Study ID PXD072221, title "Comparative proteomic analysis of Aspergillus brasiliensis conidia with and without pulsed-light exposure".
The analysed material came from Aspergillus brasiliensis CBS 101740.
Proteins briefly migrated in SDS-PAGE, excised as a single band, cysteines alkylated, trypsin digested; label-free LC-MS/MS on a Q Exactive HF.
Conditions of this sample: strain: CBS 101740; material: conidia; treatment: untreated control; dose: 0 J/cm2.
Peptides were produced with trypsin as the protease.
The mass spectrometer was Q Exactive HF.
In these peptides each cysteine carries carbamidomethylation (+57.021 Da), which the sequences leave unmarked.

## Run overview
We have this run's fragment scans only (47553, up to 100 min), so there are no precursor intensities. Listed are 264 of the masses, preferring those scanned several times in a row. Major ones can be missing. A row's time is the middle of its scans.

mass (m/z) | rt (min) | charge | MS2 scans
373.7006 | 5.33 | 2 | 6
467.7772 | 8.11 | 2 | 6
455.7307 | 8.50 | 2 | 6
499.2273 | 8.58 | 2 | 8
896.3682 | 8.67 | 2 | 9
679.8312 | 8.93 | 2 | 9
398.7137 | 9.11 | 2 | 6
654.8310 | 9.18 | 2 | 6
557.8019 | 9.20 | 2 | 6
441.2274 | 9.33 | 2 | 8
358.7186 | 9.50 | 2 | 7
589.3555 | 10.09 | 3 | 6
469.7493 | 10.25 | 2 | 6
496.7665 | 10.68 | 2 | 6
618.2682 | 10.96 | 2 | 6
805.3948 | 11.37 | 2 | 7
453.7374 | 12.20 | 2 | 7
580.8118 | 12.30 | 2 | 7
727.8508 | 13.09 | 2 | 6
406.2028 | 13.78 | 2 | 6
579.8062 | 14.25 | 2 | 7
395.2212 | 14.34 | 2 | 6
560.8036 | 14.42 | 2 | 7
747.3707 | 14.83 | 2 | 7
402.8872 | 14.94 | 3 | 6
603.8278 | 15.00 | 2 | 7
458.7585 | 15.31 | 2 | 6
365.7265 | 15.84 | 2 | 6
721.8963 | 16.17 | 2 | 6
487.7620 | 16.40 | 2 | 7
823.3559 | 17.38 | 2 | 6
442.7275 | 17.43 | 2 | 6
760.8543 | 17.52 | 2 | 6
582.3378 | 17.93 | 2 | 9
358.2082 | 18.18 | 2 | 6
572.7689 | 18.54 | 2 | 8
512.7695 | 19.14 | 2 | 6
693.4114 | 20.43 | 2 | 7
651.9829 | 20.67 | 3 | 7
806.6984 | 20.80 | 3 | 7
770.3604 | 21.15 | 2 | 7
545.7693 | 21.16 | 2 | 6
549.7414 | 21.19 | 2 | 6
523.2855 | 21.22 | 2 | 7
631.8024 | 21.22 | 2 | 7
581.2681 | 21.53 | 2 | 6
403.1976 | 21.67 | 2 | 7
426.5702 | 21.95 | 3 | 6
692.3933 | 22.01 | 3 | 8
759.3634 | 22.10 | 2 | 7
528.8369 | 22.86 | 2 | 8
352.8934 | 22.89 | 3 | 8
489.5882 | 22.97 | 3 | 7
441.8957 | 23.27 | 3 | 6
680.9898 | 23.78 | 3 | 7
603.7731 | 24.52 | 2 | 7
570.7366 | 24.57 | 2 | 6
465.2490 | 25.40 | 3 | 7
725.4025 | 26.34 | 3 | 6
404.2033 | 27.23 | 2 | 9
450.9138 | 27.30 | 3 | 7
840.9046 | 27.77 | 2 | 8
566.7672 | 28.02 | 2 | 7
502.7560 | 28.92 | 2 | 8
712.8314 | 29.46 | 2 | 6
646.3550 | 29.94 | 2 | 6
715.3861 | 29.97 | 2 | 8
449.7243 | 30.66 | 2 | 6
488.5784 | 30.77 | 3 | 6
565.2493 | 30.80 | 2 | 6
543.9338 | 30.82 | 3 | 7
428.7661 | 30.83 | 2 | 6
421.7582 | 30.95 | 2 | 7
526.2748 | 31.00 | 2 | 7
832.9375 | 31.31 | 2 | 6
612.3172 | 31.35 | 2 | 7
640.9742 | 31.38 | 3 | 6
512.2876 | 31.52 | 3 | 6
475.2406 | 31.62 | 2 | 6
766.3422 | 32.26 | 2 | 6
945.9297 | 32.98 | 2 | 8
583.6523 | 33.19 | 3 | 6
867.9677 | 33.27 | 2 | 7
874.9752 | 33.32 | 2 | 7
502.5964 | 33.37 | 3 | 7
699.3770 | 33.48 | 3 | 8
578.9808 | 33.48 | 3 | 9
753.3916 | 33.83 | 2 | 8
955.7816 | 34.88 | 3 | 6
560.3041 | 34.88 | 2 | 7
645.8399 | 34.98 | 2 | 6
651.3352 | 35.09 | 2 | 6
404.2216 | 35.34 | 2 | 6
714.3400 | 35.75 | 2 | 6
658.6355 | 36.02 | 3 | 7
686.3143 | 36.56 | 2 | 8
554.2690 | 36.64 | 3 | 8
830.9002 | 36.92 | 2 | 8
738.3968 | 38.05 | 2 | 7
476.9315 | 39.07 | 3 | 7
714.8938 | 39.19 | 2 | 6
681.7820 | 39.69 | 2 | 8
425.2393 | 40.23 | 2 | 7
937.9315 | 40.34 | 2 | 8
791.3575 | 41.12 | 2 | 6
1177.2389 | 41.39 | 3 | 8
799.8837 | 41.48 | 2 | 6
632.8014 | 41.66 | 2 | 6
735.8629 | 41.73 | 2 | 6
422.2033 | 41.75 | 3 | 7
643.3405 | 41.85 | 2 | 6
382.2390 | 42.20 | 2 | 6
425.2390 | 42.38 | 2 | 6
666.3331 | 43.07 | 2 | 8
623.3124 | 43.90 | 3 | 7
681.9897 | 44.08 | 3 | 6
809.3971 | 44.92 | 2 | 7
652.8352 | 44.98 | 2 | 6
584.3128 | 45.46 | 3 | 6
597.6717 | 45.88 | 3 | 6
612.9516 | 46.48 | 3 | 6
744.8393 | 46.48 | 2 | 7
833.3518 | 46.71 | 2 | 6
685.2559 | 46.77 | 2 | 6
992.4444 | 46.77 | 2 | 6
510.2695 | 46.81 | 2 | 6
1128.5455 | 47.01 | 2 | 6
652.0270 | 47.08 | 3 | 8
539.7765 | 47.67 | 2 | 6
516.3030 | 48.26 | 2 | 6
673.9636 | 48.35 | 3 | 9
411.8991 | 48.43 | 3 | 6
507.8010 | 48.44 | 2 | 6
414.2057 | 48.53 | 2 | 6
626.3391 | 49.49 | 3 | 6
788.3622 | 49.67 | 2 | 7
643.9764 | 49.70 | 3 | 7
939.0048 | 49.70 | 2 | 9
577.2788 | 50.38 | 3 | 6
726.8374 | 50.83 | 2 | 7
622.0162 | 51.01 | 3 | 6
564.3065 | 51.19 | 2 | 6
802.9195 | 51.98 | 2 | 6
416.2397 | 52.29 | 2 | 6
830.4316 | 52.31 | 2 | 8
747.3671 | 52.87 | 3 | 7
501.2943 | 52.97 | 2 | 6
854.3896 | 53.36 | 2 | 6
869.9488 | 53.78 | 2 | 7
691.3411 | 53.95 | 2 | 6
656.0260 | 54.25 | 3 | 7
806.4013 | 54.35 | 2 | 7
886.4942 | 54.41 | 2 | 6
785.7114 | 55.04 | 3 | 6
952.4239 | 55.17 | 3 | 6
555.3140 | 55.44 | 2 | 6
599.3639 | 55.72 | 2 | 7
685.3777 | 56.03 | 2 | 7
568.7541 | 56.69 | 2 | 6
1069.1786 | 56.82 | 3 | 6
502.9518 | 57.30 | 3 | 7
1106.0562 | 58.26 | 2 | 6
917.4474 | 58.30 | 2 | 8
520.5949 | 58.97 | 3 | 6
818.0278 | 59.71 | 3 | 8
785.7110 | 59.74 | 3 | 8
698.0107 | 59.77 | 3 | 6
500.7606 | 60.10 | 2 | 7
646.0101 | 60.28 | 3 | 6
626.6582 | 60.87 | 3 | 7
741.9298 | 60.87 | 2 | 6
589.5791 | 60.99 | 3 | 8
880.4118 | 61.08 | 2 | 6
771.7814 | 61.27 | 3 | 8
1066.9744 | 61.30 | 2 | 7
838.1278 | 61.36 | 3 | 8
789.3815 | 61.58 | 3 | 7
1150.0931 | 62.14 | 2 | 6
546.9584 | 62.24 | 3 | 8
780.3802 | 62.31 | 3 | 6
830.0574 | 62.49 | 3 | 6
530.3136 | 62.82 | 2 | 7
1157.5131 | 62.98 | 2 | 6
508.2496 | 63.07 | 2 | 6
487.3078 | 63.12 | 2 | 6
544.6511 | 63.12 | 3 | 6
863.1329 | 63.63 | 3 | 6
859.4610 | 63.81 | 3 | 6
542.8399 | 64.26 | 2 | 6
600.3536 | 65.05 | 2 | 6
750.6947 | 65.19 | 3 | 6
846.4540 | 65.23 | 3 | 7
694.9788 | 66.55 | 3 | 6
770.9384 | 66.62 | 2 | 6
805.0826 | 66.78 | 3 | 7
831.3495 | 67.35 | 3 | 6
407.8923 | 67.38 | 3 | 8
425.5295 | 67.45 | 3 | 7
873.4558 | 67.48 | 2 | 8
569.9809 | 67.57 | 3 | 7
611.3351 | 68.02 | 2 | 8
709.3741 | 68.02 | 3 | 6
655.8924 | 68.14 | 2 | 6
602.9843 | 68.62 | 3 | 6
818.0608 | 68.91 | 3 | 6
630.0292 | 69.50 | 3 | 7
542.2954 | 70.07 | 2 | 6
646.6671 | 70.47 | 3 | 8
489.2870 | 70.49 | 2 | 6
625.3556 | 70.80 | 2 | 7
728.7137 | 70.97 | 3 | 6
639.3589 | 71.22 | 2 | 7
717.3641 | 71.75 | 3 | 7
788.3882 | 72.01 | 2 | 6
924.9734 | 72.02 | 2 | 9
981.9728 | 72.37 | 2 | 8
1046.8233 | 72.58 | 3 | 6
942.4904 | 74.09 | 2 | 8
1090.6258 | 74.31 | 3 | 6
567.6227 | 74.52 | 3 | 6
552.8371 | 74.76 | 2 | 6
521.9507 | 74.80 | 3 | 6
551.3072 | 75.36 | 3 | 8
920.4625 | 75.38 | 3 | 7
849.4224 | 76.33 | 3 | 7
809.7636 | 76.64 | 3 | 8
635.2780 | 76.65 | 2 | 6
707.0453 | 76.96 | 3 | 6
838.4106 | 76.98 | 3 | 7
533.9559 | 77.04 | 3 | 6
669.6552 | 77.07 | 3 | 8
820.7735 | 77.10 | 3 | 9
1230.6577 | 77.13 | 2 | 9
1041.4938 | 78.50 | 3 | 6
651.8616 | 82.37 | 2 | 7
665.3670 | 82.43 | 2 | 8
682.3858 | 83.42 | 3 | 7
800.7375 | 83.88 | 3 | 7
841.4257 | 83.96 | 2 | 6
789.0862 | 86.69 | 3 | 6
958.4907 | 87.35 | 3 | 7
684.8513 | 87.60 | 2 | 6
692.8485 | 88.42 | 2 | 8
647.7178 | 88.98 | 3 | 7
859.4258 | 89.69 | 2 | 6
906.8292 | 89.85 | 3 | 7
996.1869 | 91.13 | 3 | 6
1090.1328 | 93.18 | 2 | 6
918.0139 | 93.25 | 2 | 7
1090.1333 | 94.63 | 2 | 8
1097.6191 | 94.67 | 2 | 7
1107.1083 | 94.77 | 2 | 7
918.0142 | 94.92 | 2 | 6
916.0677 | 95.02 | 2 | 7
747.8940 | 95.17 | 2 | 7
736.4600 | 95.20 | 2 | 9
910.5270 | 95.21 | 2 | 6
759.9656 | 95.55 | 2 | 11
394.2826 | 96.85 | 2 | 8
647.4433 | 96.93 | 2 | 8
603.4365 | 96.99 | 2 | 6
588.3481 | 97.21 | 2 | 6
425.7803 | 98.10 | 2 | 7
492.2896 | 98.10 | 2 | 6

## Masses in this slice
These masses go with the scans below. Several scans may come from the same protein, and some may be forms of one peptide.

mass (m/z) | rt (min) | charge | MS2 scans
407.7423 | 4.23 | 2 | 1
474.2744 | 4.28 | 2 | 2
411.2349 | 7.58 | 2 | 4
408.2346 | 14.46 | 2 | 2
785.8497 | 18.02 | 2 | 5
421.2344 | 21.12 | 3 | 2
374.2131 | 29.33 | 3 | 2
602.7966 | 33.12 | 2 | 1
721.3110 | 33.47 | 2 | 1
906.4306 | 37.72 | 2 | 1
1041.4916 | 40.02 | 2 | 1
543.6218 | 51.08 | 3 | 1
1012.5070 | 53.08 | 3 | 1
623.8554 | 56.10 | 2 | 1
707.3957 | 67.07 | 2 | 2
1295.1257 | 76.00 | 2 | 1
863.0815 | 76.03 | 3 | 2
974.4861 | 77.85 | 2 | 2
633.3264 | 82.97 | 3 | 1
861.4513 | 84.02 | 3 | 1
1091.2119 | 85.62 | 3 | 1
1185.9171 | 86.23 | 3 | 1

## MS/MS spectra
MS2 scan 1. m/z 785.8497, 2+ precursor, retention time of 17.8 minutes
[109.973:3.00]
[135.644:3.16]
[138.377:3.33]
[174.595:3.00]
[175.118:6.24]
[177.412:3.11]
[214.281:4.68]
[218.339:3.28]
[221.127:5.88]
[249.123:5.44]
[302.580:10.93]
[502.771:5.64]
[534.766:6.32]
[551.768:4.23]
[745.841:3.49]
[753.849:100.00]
Call: no reliable match

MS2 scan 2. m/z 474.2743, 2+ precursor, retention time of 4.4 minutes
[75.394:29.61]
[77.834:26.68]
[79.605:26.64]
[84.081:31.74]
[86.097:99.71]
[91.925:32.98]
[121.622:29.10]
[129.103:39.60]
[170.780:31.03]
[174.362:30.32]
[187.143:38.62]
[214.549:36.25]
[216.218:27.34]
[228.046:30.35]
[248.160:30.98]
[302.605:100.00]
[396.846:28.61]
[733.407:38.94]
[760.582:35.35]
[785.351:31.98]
Call: LTEKVETK 0.90
Peak identities: 84.081 K-NH3 immonium; 86.097 L/I immonium; 129.103 y1-H2O; 187.143 a2; 248.160 y2; 733.407 y6

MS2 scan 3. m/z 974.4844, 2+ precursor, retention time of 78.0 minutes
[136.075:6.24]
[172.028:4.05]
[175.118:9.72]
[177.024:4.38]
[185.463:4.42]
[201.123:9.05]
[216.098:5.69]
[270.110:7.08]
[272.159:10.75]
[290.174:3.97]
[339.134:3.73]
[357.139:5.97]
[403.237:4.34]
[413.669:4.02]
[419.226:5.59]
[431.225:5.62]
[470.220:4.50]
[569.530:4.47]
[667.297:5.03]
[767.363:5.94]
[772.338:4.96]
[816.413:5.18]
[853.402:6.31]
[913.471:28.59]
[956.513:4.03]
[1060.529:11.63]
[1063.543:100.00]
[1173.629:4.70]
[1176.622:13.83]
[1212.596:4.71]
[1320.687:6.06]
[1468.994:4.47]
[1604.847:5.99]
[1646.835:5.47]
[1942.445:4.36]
Call: TNSPGDSLIPISVSFEER 0.90
Peak identities: 175.118 y1; 201.123 SL internal; 216.098 b2; 270.110 PGD internal; 357.139 SPGD internal; 470.220 PGDSL internal; 667.297 y5; 772.338 b8; 853.402 y7; 1063.543 y9; 1176.622 y10

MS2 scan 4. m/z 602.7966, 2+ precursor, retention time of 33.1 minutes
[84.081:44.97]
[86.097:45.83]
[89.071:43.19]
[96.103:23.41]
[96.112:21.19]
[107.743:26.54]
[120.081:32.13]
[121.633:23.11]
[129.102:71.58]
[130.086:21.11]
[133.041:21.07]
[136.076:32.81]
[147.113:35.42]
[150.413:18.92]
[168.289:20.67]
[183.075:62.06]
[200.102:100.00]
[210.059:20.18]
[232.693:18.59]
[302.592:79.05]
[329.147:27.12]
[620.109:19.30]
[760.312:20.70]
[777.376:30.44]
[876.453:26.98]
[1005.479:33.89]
Call: AQEVDADMVVK 0.90
Peak identities: 84.081 K-NH3 immonium; 129.102 y1-H2O; 130.086 y1-NH3; 147.113 y1; 183.075 b2-NH3; 200.102 b2; 329.147 b3; 777.376 y7; 876.453 y8; 1005.479 y9

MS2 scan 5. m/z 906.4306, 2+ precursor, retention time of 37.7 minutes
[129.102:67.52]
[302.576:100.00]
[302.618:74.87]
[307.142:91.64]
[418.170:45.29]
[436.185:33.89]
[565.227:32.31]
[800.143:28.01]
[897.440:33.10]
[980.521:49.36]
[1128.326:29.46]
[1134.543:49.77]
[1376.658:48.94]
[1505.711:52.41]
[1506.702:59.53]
Call: LTRFESEEAALEECK 0.90
Peak identities: 129.102 y1-H2O; 307.142 y2; 418.170 y3-H2O; 436.185 y3; 565.227 y4; 1134.543 b10; 1376.658 b12; 1505.711 b13

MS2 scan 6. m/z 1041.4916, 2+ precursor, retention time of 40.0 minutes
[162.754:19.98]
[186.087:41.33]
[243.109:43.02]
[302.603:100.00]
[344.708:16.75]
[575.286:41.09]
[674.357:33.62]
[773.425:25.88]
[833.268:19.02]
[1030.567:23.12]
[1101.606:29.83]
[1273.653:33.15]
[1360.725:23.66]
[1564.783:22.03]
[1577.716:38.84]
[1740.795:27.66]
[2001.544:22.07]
Call: NAGVYGCSGDASAVVVGGGGTAR 0.90
Peak identities: 186.087 b2; 243.109 b3; 575.286 y7; 674.357 y8; 773.425 y9; 1030.567 y12; 1101.606 y13; 1273.653 y15; 1577.716 y18; 1740.795 y19

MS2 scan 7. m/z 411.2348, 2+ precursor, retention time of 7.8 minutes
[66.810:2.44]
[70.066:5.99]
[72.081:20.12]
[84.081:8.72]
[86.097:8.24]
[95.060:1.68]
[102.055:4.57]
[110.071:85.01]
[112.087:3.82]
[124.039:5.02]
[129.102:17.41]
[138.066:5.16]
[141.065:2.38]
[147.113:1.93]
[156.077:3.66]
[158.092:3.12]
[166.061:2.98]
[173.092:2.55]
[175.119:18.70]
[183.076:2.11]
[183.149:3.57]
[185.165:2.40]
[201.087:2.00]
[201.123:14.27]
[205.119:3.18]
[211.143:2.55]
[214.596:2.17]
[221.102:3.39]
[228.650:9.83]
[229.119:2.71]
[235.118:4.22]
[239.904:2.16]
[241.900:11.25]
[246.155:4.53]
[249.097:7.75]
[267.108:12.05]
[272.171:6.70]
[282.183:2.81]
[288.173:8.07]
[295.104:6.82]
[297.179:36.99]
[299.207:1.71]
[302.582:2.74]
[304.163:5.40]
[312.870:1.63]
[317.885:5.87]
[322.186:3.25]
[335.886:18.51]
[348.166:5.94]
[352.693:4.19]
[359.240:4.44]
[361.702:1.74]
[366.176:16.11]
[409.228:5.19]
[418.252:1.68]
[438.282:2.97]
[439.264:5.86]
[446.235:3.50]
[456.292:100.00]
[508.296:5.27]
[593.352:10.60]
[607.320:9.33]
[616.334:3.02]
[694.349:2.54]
Call: DIHPALR 0.90
Peak identities: 70.066 P immonium; 86.097 L/I immonium; 110.071 H immonium; 112.087 R-NH3 immonium; 158.092 y1-NH3; 175.119 y1; 201.123 a2; 228.650 y4++; 229.119 b2; 235.118 HP internal; 282.183 PAL internal; 297.179 y5++; 348.166 b3-H2O; 359.240 y3; 366.176 b3; 438.282 y4-H2O; 439.264 y4-NH3; 456.292 y4; 593.352 y5

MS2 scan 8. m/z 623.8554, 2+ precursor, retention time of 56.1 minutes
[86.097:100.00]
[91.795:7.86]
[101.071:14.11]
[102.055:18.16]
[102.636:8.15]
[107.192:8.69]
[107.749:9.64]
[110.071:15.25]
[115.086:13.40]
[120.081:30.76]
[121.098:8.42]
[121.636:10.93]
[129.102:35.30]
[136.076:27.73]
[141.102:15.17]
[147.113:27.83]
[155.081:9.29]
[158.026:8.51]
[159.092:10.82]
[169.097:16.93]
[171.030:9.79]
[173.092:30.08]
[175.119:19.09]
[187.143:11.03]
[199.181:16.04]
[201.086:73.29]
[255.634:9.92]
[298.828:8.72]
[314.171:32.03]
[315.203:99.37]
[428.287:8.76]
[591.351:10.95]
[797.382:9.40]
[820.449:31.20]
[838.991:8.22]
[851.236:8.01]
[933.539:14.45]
Call: AEILTQYLPAK 0.99
Peak identities: 86.097 L/I immonium; 101.071 Q immonium; 102.055 E immonium; 129.102 y1-H2O; 136.076 Y immonium; 141.102 PA-CO internal; 147.113 y1; 169.097 PA internal; 173.092 a2; 201.086 b2; 314.171 b3; 315.203 y3; 428.287 y4; 591.351 y5; 820.449 y7; 933.539 y8

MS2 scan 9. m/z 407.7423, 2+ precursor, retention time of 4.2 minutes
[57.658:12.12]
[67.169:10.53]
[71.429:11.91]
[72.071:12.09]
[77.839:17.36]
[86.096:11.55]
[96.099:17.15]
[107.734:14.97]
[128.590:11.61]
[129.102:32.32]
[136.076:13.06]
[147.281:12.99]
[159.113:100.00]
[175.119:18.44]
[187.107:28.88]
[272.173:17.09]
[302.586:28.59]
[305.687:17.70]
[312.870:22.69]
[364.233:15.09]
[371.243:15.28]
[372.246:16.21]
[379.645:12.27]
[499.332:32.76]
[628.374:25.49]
Call: SVEKVPR 0.99
Peak identities: 159.113 a2; 175.119 y1; 187.107 b2; 272.173 y2; 305.687 y5-H2O++; 364.233 y6++; 371.243 y3; 499.332 y4; 628.374 y5

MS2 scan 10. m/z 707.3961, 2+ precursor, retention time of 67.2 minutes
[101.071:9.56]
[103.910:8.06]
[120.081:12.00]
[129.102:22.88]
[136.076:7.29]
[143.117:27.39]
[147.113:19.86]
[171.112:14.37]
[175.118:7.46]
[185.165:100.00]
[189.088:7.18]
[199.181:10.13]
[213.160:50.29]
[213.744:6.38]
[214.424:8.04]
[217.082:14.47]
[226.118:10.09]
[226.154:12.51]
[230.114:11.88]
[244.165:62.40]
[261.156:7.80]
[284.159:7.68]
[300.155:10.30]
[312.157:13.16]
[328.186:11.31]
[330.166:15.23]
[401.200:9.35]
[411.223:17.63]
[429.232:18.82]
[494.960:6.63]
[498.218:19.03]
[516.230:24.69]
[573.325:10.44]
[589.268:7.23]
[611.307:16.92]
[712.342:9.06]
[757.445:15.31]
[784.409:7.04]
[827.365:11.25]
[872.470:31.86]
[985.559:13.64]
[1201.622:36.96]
Call: IVDTIDALDTIPK 0.99
Peak identities: 129.102 y1-H2O; 147.113 y1; 185.165 a2; 189.088 DT-CO internal; 213.160 b2; 217.082 DT internal; 226.154 y2-H2O; 244.165 y2; 300.155 IDA internal; 312.157 DTI-H2O internal; 328.186 b3; 330.166 DTI internal; 401.200 TIDA internal; 411.223 b4-H2O; 429.232 b4; 573.325 y5; 757.445 y7; 872.470 y8; 985.559 y9; 1201.622 y11

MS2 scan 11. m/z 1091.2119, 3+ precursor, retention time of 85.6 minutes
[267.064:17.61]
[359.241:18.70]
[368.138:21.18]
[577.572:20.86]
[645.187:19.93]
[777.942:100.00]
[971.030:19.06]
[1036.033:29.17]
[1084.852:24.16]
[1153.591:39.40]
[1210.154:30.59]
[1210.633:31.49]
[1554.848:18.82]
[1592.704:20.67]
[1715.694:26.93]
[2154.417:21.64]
Call: CFDDAEIIHVEGDVDPIRDLTIISEELR at M+2 0.60
Peak identities: 777.942 y13++; 971.030 y17++; 1084.852 prec-NH3+++; 1153.591 y20++; 1210.154 y21++; 1715.694 b15

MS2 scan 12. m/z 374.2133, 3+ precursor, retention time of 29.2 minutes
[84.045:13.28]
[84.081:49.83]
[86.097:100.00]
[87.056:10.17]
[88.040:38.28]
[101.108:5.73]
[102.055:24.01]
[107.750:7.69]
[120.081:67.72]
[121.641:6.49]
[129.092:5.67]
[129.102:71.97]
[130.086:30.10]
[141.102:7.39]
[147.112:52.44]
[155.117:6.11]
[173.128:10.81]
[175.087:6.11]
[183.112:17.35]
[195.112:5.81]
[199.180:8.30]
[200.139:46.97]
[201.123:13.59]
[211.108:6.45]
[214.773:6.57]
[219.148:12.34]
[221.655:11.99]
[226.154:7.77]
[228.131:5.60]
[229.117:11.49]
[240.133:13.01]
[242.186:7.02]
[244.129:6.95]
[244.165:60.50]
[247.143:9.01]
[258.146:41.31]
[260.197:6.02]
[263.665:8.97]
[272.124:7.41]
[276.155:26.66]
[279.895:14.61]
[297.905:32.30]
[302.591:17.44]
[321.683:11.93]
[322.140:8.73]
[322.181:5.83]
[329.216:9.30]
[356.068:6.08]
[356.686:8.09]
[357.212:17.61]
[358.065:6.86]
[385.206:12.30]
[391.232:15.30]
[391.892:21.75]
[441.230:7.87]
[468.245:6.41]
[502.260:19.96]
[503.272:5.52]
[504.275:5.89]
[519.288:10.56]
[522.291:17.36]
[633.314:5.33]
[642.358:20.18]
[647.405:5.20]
Call: IKDIEFVEK 0.99
Peak identities: 84.045 E-H2O immonium; 84.081 K-NH3 immonium; 86.097 L/I immonium; 88.040 D immonium; 101.108 K immonium; 102.055 E immonium; 120.081 F immonium; 129.102 y1-H2O; 130.086 y1-NH3; 147.112 y1; 242.186 b2; 258.146 y2-H2O; 276.155 y2; 329.216 a3; 357.212 b3; 504.275 y8++; 522.291 y4

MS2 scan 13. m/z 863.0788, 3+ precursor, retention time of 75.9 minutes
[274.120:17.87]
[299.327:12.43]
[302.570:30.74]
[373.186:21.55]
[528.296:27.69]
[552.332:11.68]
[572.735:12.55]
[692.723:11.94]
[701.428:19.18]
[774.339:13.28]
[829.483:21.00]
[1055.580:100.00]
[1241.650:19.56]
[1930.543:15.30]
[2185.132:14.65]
Call: SWVWNATADVSEGEPEQQTLAIR 0.90
Peak identities: 274.120 b2; 373.186 b3; 528.296 y9++; 701.428 y6; 829.483 y7; 1055.580 y9; 1241.650 y11

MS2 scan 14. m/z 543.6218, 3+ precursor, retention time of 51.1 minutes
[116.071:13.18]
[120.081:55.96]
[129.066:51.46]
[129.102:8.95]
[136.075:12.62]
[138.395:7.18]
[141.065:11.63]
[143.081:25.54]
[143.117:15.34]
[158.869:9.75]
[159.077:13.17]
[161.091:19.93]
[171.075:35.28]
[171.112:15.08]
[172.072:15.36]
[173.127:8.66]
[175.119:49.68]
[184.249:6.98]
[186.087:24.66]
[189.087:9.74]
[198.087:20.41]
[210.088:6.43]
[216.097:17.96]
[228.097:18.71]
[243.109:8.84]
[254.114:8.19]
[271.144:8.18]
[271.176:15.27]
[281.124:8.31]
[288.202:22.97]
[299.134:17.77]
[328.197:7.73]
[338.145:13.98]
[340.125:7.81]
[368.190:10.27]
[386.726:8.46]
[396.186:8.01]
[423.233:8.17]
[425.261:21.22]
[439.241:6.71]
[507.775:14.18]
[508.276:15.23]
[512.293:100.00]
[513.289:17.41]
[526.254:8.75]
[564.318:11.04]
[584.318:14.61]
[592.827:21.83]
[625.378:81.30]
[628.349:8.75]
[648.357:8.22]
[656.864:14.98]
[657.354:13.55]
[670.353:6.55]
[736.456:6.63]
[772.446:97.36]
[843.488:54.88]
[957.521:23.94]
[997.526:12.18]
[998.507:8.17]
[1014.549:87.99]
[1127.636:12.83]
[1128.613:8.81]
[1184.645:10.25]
Call: GASTGAGLGNAFLSHIR 0.99
Peak identities: 120.081 F immonium; 129.066 b2; 141.065 AS-H2O internal; 143.117 GL-CO internal; 159.077 AS internal; 161.091 ST-CO internal; 171.075 ST-H2O internal; 171.112 GL internal; 172.072 GN internal; 175.119 y1; 186.087 NA internal; 189.087 ST internal; 198.087 b3-H2O; 216.097 b3; 243.109 GNA internal; 271.176 y2-NH3; 288.202 y2; 299.134 b4-H2O; 386.726 y6++; 425.261 y3; 507.775 y9++; 508.276 y9++ 13C; 512.293 y4; 564.318 y10++; 584.318 y11-NH3++; 592.827 y11++; 625.378 y5; 628.349 y12++; 648.357 y13-NH3++; 656.864 y13++; 772.446 y6; 843.488 y7; 957.521 y8; 997.526 y9-NH3; 1014.549 y9; 1127.636 y10; 1184.645 y11

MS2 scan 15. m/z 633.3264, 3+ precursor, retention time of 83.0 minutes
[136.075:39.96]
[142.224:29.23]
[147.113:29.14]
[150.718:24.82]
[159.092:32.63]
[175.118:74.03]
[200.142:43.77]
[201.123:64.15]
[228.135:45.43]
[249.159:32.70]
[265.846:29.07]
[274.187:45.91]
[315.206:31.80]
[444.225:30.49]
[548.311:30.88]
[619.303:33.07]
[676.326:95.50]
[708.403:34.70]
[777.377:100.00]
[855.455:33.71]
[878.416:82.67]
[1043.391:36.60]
Call: QVLNLASFFTTGTDEVR 0.90
Peak identities: 175.118 y1; 200.142 a2; 228.135 b2; 274.187 y2; 619.303 y5; 676.326 y6; 708.403 b7-H2O; 777.377 y7; 855.455 b8-H2O; 878.416 y8

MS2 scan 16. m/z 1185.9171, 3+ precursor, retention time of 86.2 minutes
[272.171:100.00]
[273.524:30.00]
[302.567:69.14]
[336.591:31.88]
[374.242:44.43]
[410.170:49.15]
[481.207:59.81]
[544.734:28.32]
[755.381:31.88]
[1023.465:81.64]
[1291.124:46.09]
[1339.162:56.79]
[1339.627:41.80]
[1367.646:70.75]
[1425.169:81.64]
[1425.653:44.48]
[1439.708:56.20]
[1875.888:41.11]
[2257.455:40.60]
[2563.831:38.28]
Call: AFFDLLN(deam)GPSANFDAVLGHEGFLVGAEGGYDVQK 0.35 / AFFDLLNGPSANFDAVLGHEGFLVGAEGGYDVQK at M+1 0.20
Peak identities, assuming the first: 374.242 y3; 410.170 FFD internal; 481.207 b4; 1023.465 y10; 1339.162 y26++; 1367.646 y27++; 1425.169 y28++; 1439.708 y14; 1875.888 y18

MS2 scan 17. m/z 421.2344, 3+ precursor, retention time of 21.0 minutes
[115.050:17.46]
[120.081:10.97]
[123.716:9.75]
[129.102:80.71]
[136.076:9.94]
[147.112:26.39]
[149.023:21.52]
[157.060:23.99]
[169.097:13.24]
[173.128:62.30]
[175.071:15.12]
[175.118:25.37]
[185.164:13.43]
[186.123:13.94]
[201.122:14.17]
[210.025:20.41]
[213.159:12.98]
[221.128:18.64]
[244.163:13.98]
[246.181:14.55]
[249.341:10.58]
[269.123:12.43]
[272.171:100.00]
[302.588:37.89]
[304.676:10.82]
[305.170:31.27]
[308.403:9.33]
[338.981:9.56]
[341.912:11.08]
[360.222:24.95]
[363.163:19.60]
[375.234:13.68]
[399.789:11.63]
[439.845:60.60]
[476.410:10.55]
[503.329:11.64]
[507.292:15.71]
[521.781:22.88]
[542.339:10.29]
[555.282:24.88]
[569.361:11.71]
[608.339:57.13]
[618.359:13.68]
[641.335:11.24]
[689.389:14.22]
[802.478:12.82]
Call: SKAPNGVTFNVK 0.99
Peak identities: 120.081 F immonium; 129.102 y1-H2O; 147.112 y1; 246.181 y2; 304.676 y5++; 360.222 y3; 507.292 y4; 555.282 b6; 608.339 y5

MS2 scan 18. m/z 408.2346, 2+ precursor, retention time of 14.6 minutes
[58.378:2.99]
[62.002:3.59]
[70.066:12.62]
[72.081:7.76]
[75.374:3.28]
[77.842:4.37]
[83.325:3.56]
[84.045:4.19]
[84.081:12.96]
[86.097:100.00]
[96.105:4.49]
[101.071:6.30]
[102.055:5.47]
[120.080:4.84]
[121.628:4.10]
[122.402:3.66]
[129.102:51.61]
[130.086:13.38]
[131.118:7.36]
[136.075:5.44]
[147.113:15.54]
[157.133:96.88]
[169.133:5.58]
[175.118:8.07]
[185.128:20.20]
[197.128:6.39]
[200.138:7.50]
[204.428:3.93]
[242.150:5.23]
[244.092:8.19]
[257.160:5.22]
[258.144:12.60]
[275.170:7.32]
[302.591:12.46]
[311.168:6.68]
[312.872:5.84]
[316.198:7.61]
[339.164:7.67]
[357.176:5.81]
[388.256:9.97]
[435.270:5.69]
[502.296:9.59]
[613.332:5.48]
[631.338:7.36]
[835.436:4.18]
Call: ALENLQK 0.99
Peak identities: 84.045 E-H2O immonium; 84.081 K-NH3 immonium; 86.097 L/I immonium; 101.071 Q immonium; 102.055 E immonium; 129.102 y1-H2O; 130.086 y1-NH3; 147.113 y1; 157.133 a2; 185.128 b2; 242.150 LQ internal; 244.092 EN internal; 257.160 y2-H2O; 258.144 y2-NH3; 275.170 y2; 339.164 LEN-H2O internal; 357.176 LEN internal; 388.256 y3; 502.296 y4; 613.332 y5-H2O; 631.338 y5

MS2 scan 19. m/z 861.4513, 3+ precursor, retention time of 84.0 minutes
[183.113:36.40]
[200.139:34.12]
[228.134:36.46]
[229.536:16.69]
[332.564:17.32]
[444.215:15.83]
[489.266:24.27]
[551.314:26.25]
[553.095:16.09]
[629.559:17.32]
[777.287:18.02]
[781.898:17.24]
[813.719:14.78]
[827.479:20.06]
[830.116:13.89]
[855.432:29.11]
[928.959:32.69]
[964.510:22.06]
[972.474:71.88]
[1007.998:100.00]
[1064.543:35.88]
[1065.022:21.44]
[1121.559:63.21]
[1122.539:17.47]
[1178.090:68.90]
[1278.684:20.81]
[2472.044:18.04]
Call: QVLNLASFFTTGTDEVRQWTIR 0.90
Peak identities: 200.139 a2; 228.134 b2; 551.314 b5-NH3; 781.898 y13++; 855.432 y14++; 928.959 y15++; 972.474 y16++; 1007.998 y17++; 1064.543 y18++; 1121.559 y19++; 1178.090 y20++

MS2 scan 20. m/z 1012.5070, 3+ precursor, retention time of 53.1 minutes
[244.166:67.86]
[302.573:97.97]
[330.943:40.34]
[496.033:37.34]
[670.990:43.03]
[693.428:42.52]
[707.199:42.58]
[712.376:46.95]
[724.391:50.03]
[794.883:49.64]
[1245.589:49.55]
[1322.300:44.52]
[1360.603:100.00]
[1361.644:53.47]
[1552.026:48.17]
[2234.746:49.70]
Call: GGRPIVICNYDDPEFSAAQTEKIEVPK at M+2 0.60
Peak identities: 244.166 y2; 693.428 b7; 724.391 y13++; 1245.589 b11

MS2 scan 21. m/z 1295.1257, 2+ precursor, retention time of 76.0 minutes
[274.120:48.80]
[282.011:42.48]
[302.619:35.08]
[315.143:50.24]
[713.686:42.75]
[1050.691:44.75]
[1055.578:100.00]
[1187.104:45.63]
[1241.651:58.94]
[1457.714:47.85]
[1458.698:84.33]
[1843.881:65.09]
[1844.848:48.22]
Call: SWVWNATADVSEGEPEQQTLAIR at M+2 0.55
Peak identities: 274.120 b2; 1055.578 y9; 1241.651 y11; 1457.714 y13; 1843.881 y17

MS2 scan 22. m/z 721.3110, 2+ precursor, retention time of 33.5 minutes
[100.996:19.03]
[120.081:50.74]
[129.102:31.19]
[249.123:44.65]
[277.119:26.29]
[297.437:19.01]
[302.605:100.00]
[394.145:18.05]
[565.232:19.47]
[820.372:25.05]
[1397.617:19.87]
Call: FESEEAALEECK 0.90
Peak identities: 120.081 F immonium; 129.102 y1-H2O; 249.123 a2; 277.119 b2; 565.232 y4; 820.372 y7

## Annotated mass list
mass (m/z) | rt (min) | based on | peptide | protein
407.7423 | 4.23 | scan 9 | SVEKVPR | Pentafunctional AROM polypeptide (A0A1L9UP61)
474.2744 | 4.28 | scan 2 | LTEKVETK | Uncharacterized protein (A0A1L9U927)
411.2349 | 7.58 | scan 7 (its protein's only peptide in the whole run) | DIHPALR | Uncharacterized protein (A0A1L9UJJ8) (rests on one peptide)
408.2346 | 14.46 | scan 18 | ALENLQK | Obg-like ATPase 1 (A0A1L9UQP3)
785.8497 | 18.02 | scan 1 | no label | -
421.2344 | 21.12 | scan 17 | SKAPNGVTFNVK | Mitochondrial outer membrane protein porin (A0A1L9UIC0)
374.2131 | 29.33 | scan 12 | IKDIEFVEK | Obg-like ATPase 1 (A0A1L9UQP3)
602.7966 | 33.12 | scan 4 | AQEVDADMVVK | Pentafunctional AROM polypeptide (A0A1L9UP61)
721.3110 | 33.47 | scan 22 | FESEEAALEECK | Obg-like ATPase 1 (A0A1L9UQP3)
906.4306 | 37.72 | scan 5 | LTRFESEEAALEECK | Obg-like ATPase 1 (A0A1L9UQP3)
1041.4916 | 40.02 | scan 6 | NAGVYGCSGDASAVVVGGGGTAR | Pentafunctional AROM polypeptide (A0A1L9UP61)
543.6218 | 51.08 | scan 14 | GASTGAGLGNAFLSHIR | Obg-like ATPase 1 (A0A1L9UQP3)
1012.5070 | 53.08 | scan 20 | GGRPIVICNYDDPEFSAAQTEKIEVPK at M+2 (uncertain) | glutamine--fructose-6-phosphate transaminase (isomerizing) (A0A1L9UGQ4), if the peptide is right
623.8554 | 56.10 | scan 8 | AEILTQYLPAK | Mitochondrial outer membrane protein porin (A0A1L9UIC0)
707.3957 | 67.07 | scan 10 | IVDTIDALDTIPK | Pentafunctional AROM polypeptide (A0A1L9UP61)
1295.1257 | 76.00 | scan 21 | SWVWNATADVSEGEPEQQTLAIR at M+2 (uncertain) | Uncharacterized protein (A0A1L9U927), if the peptide is right
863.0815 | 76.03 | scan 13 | SWVWNATADVSEGEPEQQTLAIR | Uncharacterized protein (A0A1L9U927)
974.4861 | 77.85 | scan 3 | TNSPGDSLIPISVSFEER | Obg-like ATPase 1 (A0A1L9UQP3)
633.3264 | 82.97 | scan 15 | QVLNLASFFTTGTDEVR | Obg-like ATPase 1 (A0A1L9UQP3)
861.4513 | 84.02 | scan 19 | QVLNLASFFTTGTDEVRQWTIR | Obg-like ATPase 1 (A0A1L9UQP3)
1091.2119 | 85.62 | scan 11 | CFDDAEIIHVEGDVDPIRDLTIISEELR at M+2 (uncertain) | Obg-like ATPase 1 (A0A1L9UQP3), if the peptide is right
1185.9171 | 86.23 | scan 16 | AFFDLLN(deam)GPSANFDAVLGHEGFLVGAEGGYDVQK (only a guess) | Mitochondrial outer membrane protein porin (A0A1L9UIC0), if the peptide is right

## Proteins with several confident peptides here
- Scans 2 and 13: 2 peptides of Uncharacterized protein (ASPBRDRAFT_133784, A0A1L9U927). These scans cover residues 116-123 and 201-223 of its 477 residues. Scan 21 may belong here too.
- Scans 3, 5, 12, 14, 15, 18, 19 and 22: 8 peptides of Obg-like ATPase 1 (ASPBRDRAFT_122179, A0A1L9UQP3). These scans cover residues 98-114, 153-168, 254-286 and 303-324 of its 579 residues. Scan 11 may belong here too.
- Scans 4, 6, 9 and 10: 4 peptides of Pentafunctional AROM polypeptide (ASPBRDRAFT_506980, A0A1L9UP61). These scans cover residues 1405-1427, 1466-1478 and 1505-1522 of its 1588 residues.
- Scans 8 and 17: 2 peptides of Mitochondrial outer membrane protein porin (ASPBRDRAFT_31085, A0A1L9UIC0). These scans cover residues 34-45 and 163-173 of its 350 residues. Scan 16 may belong here too.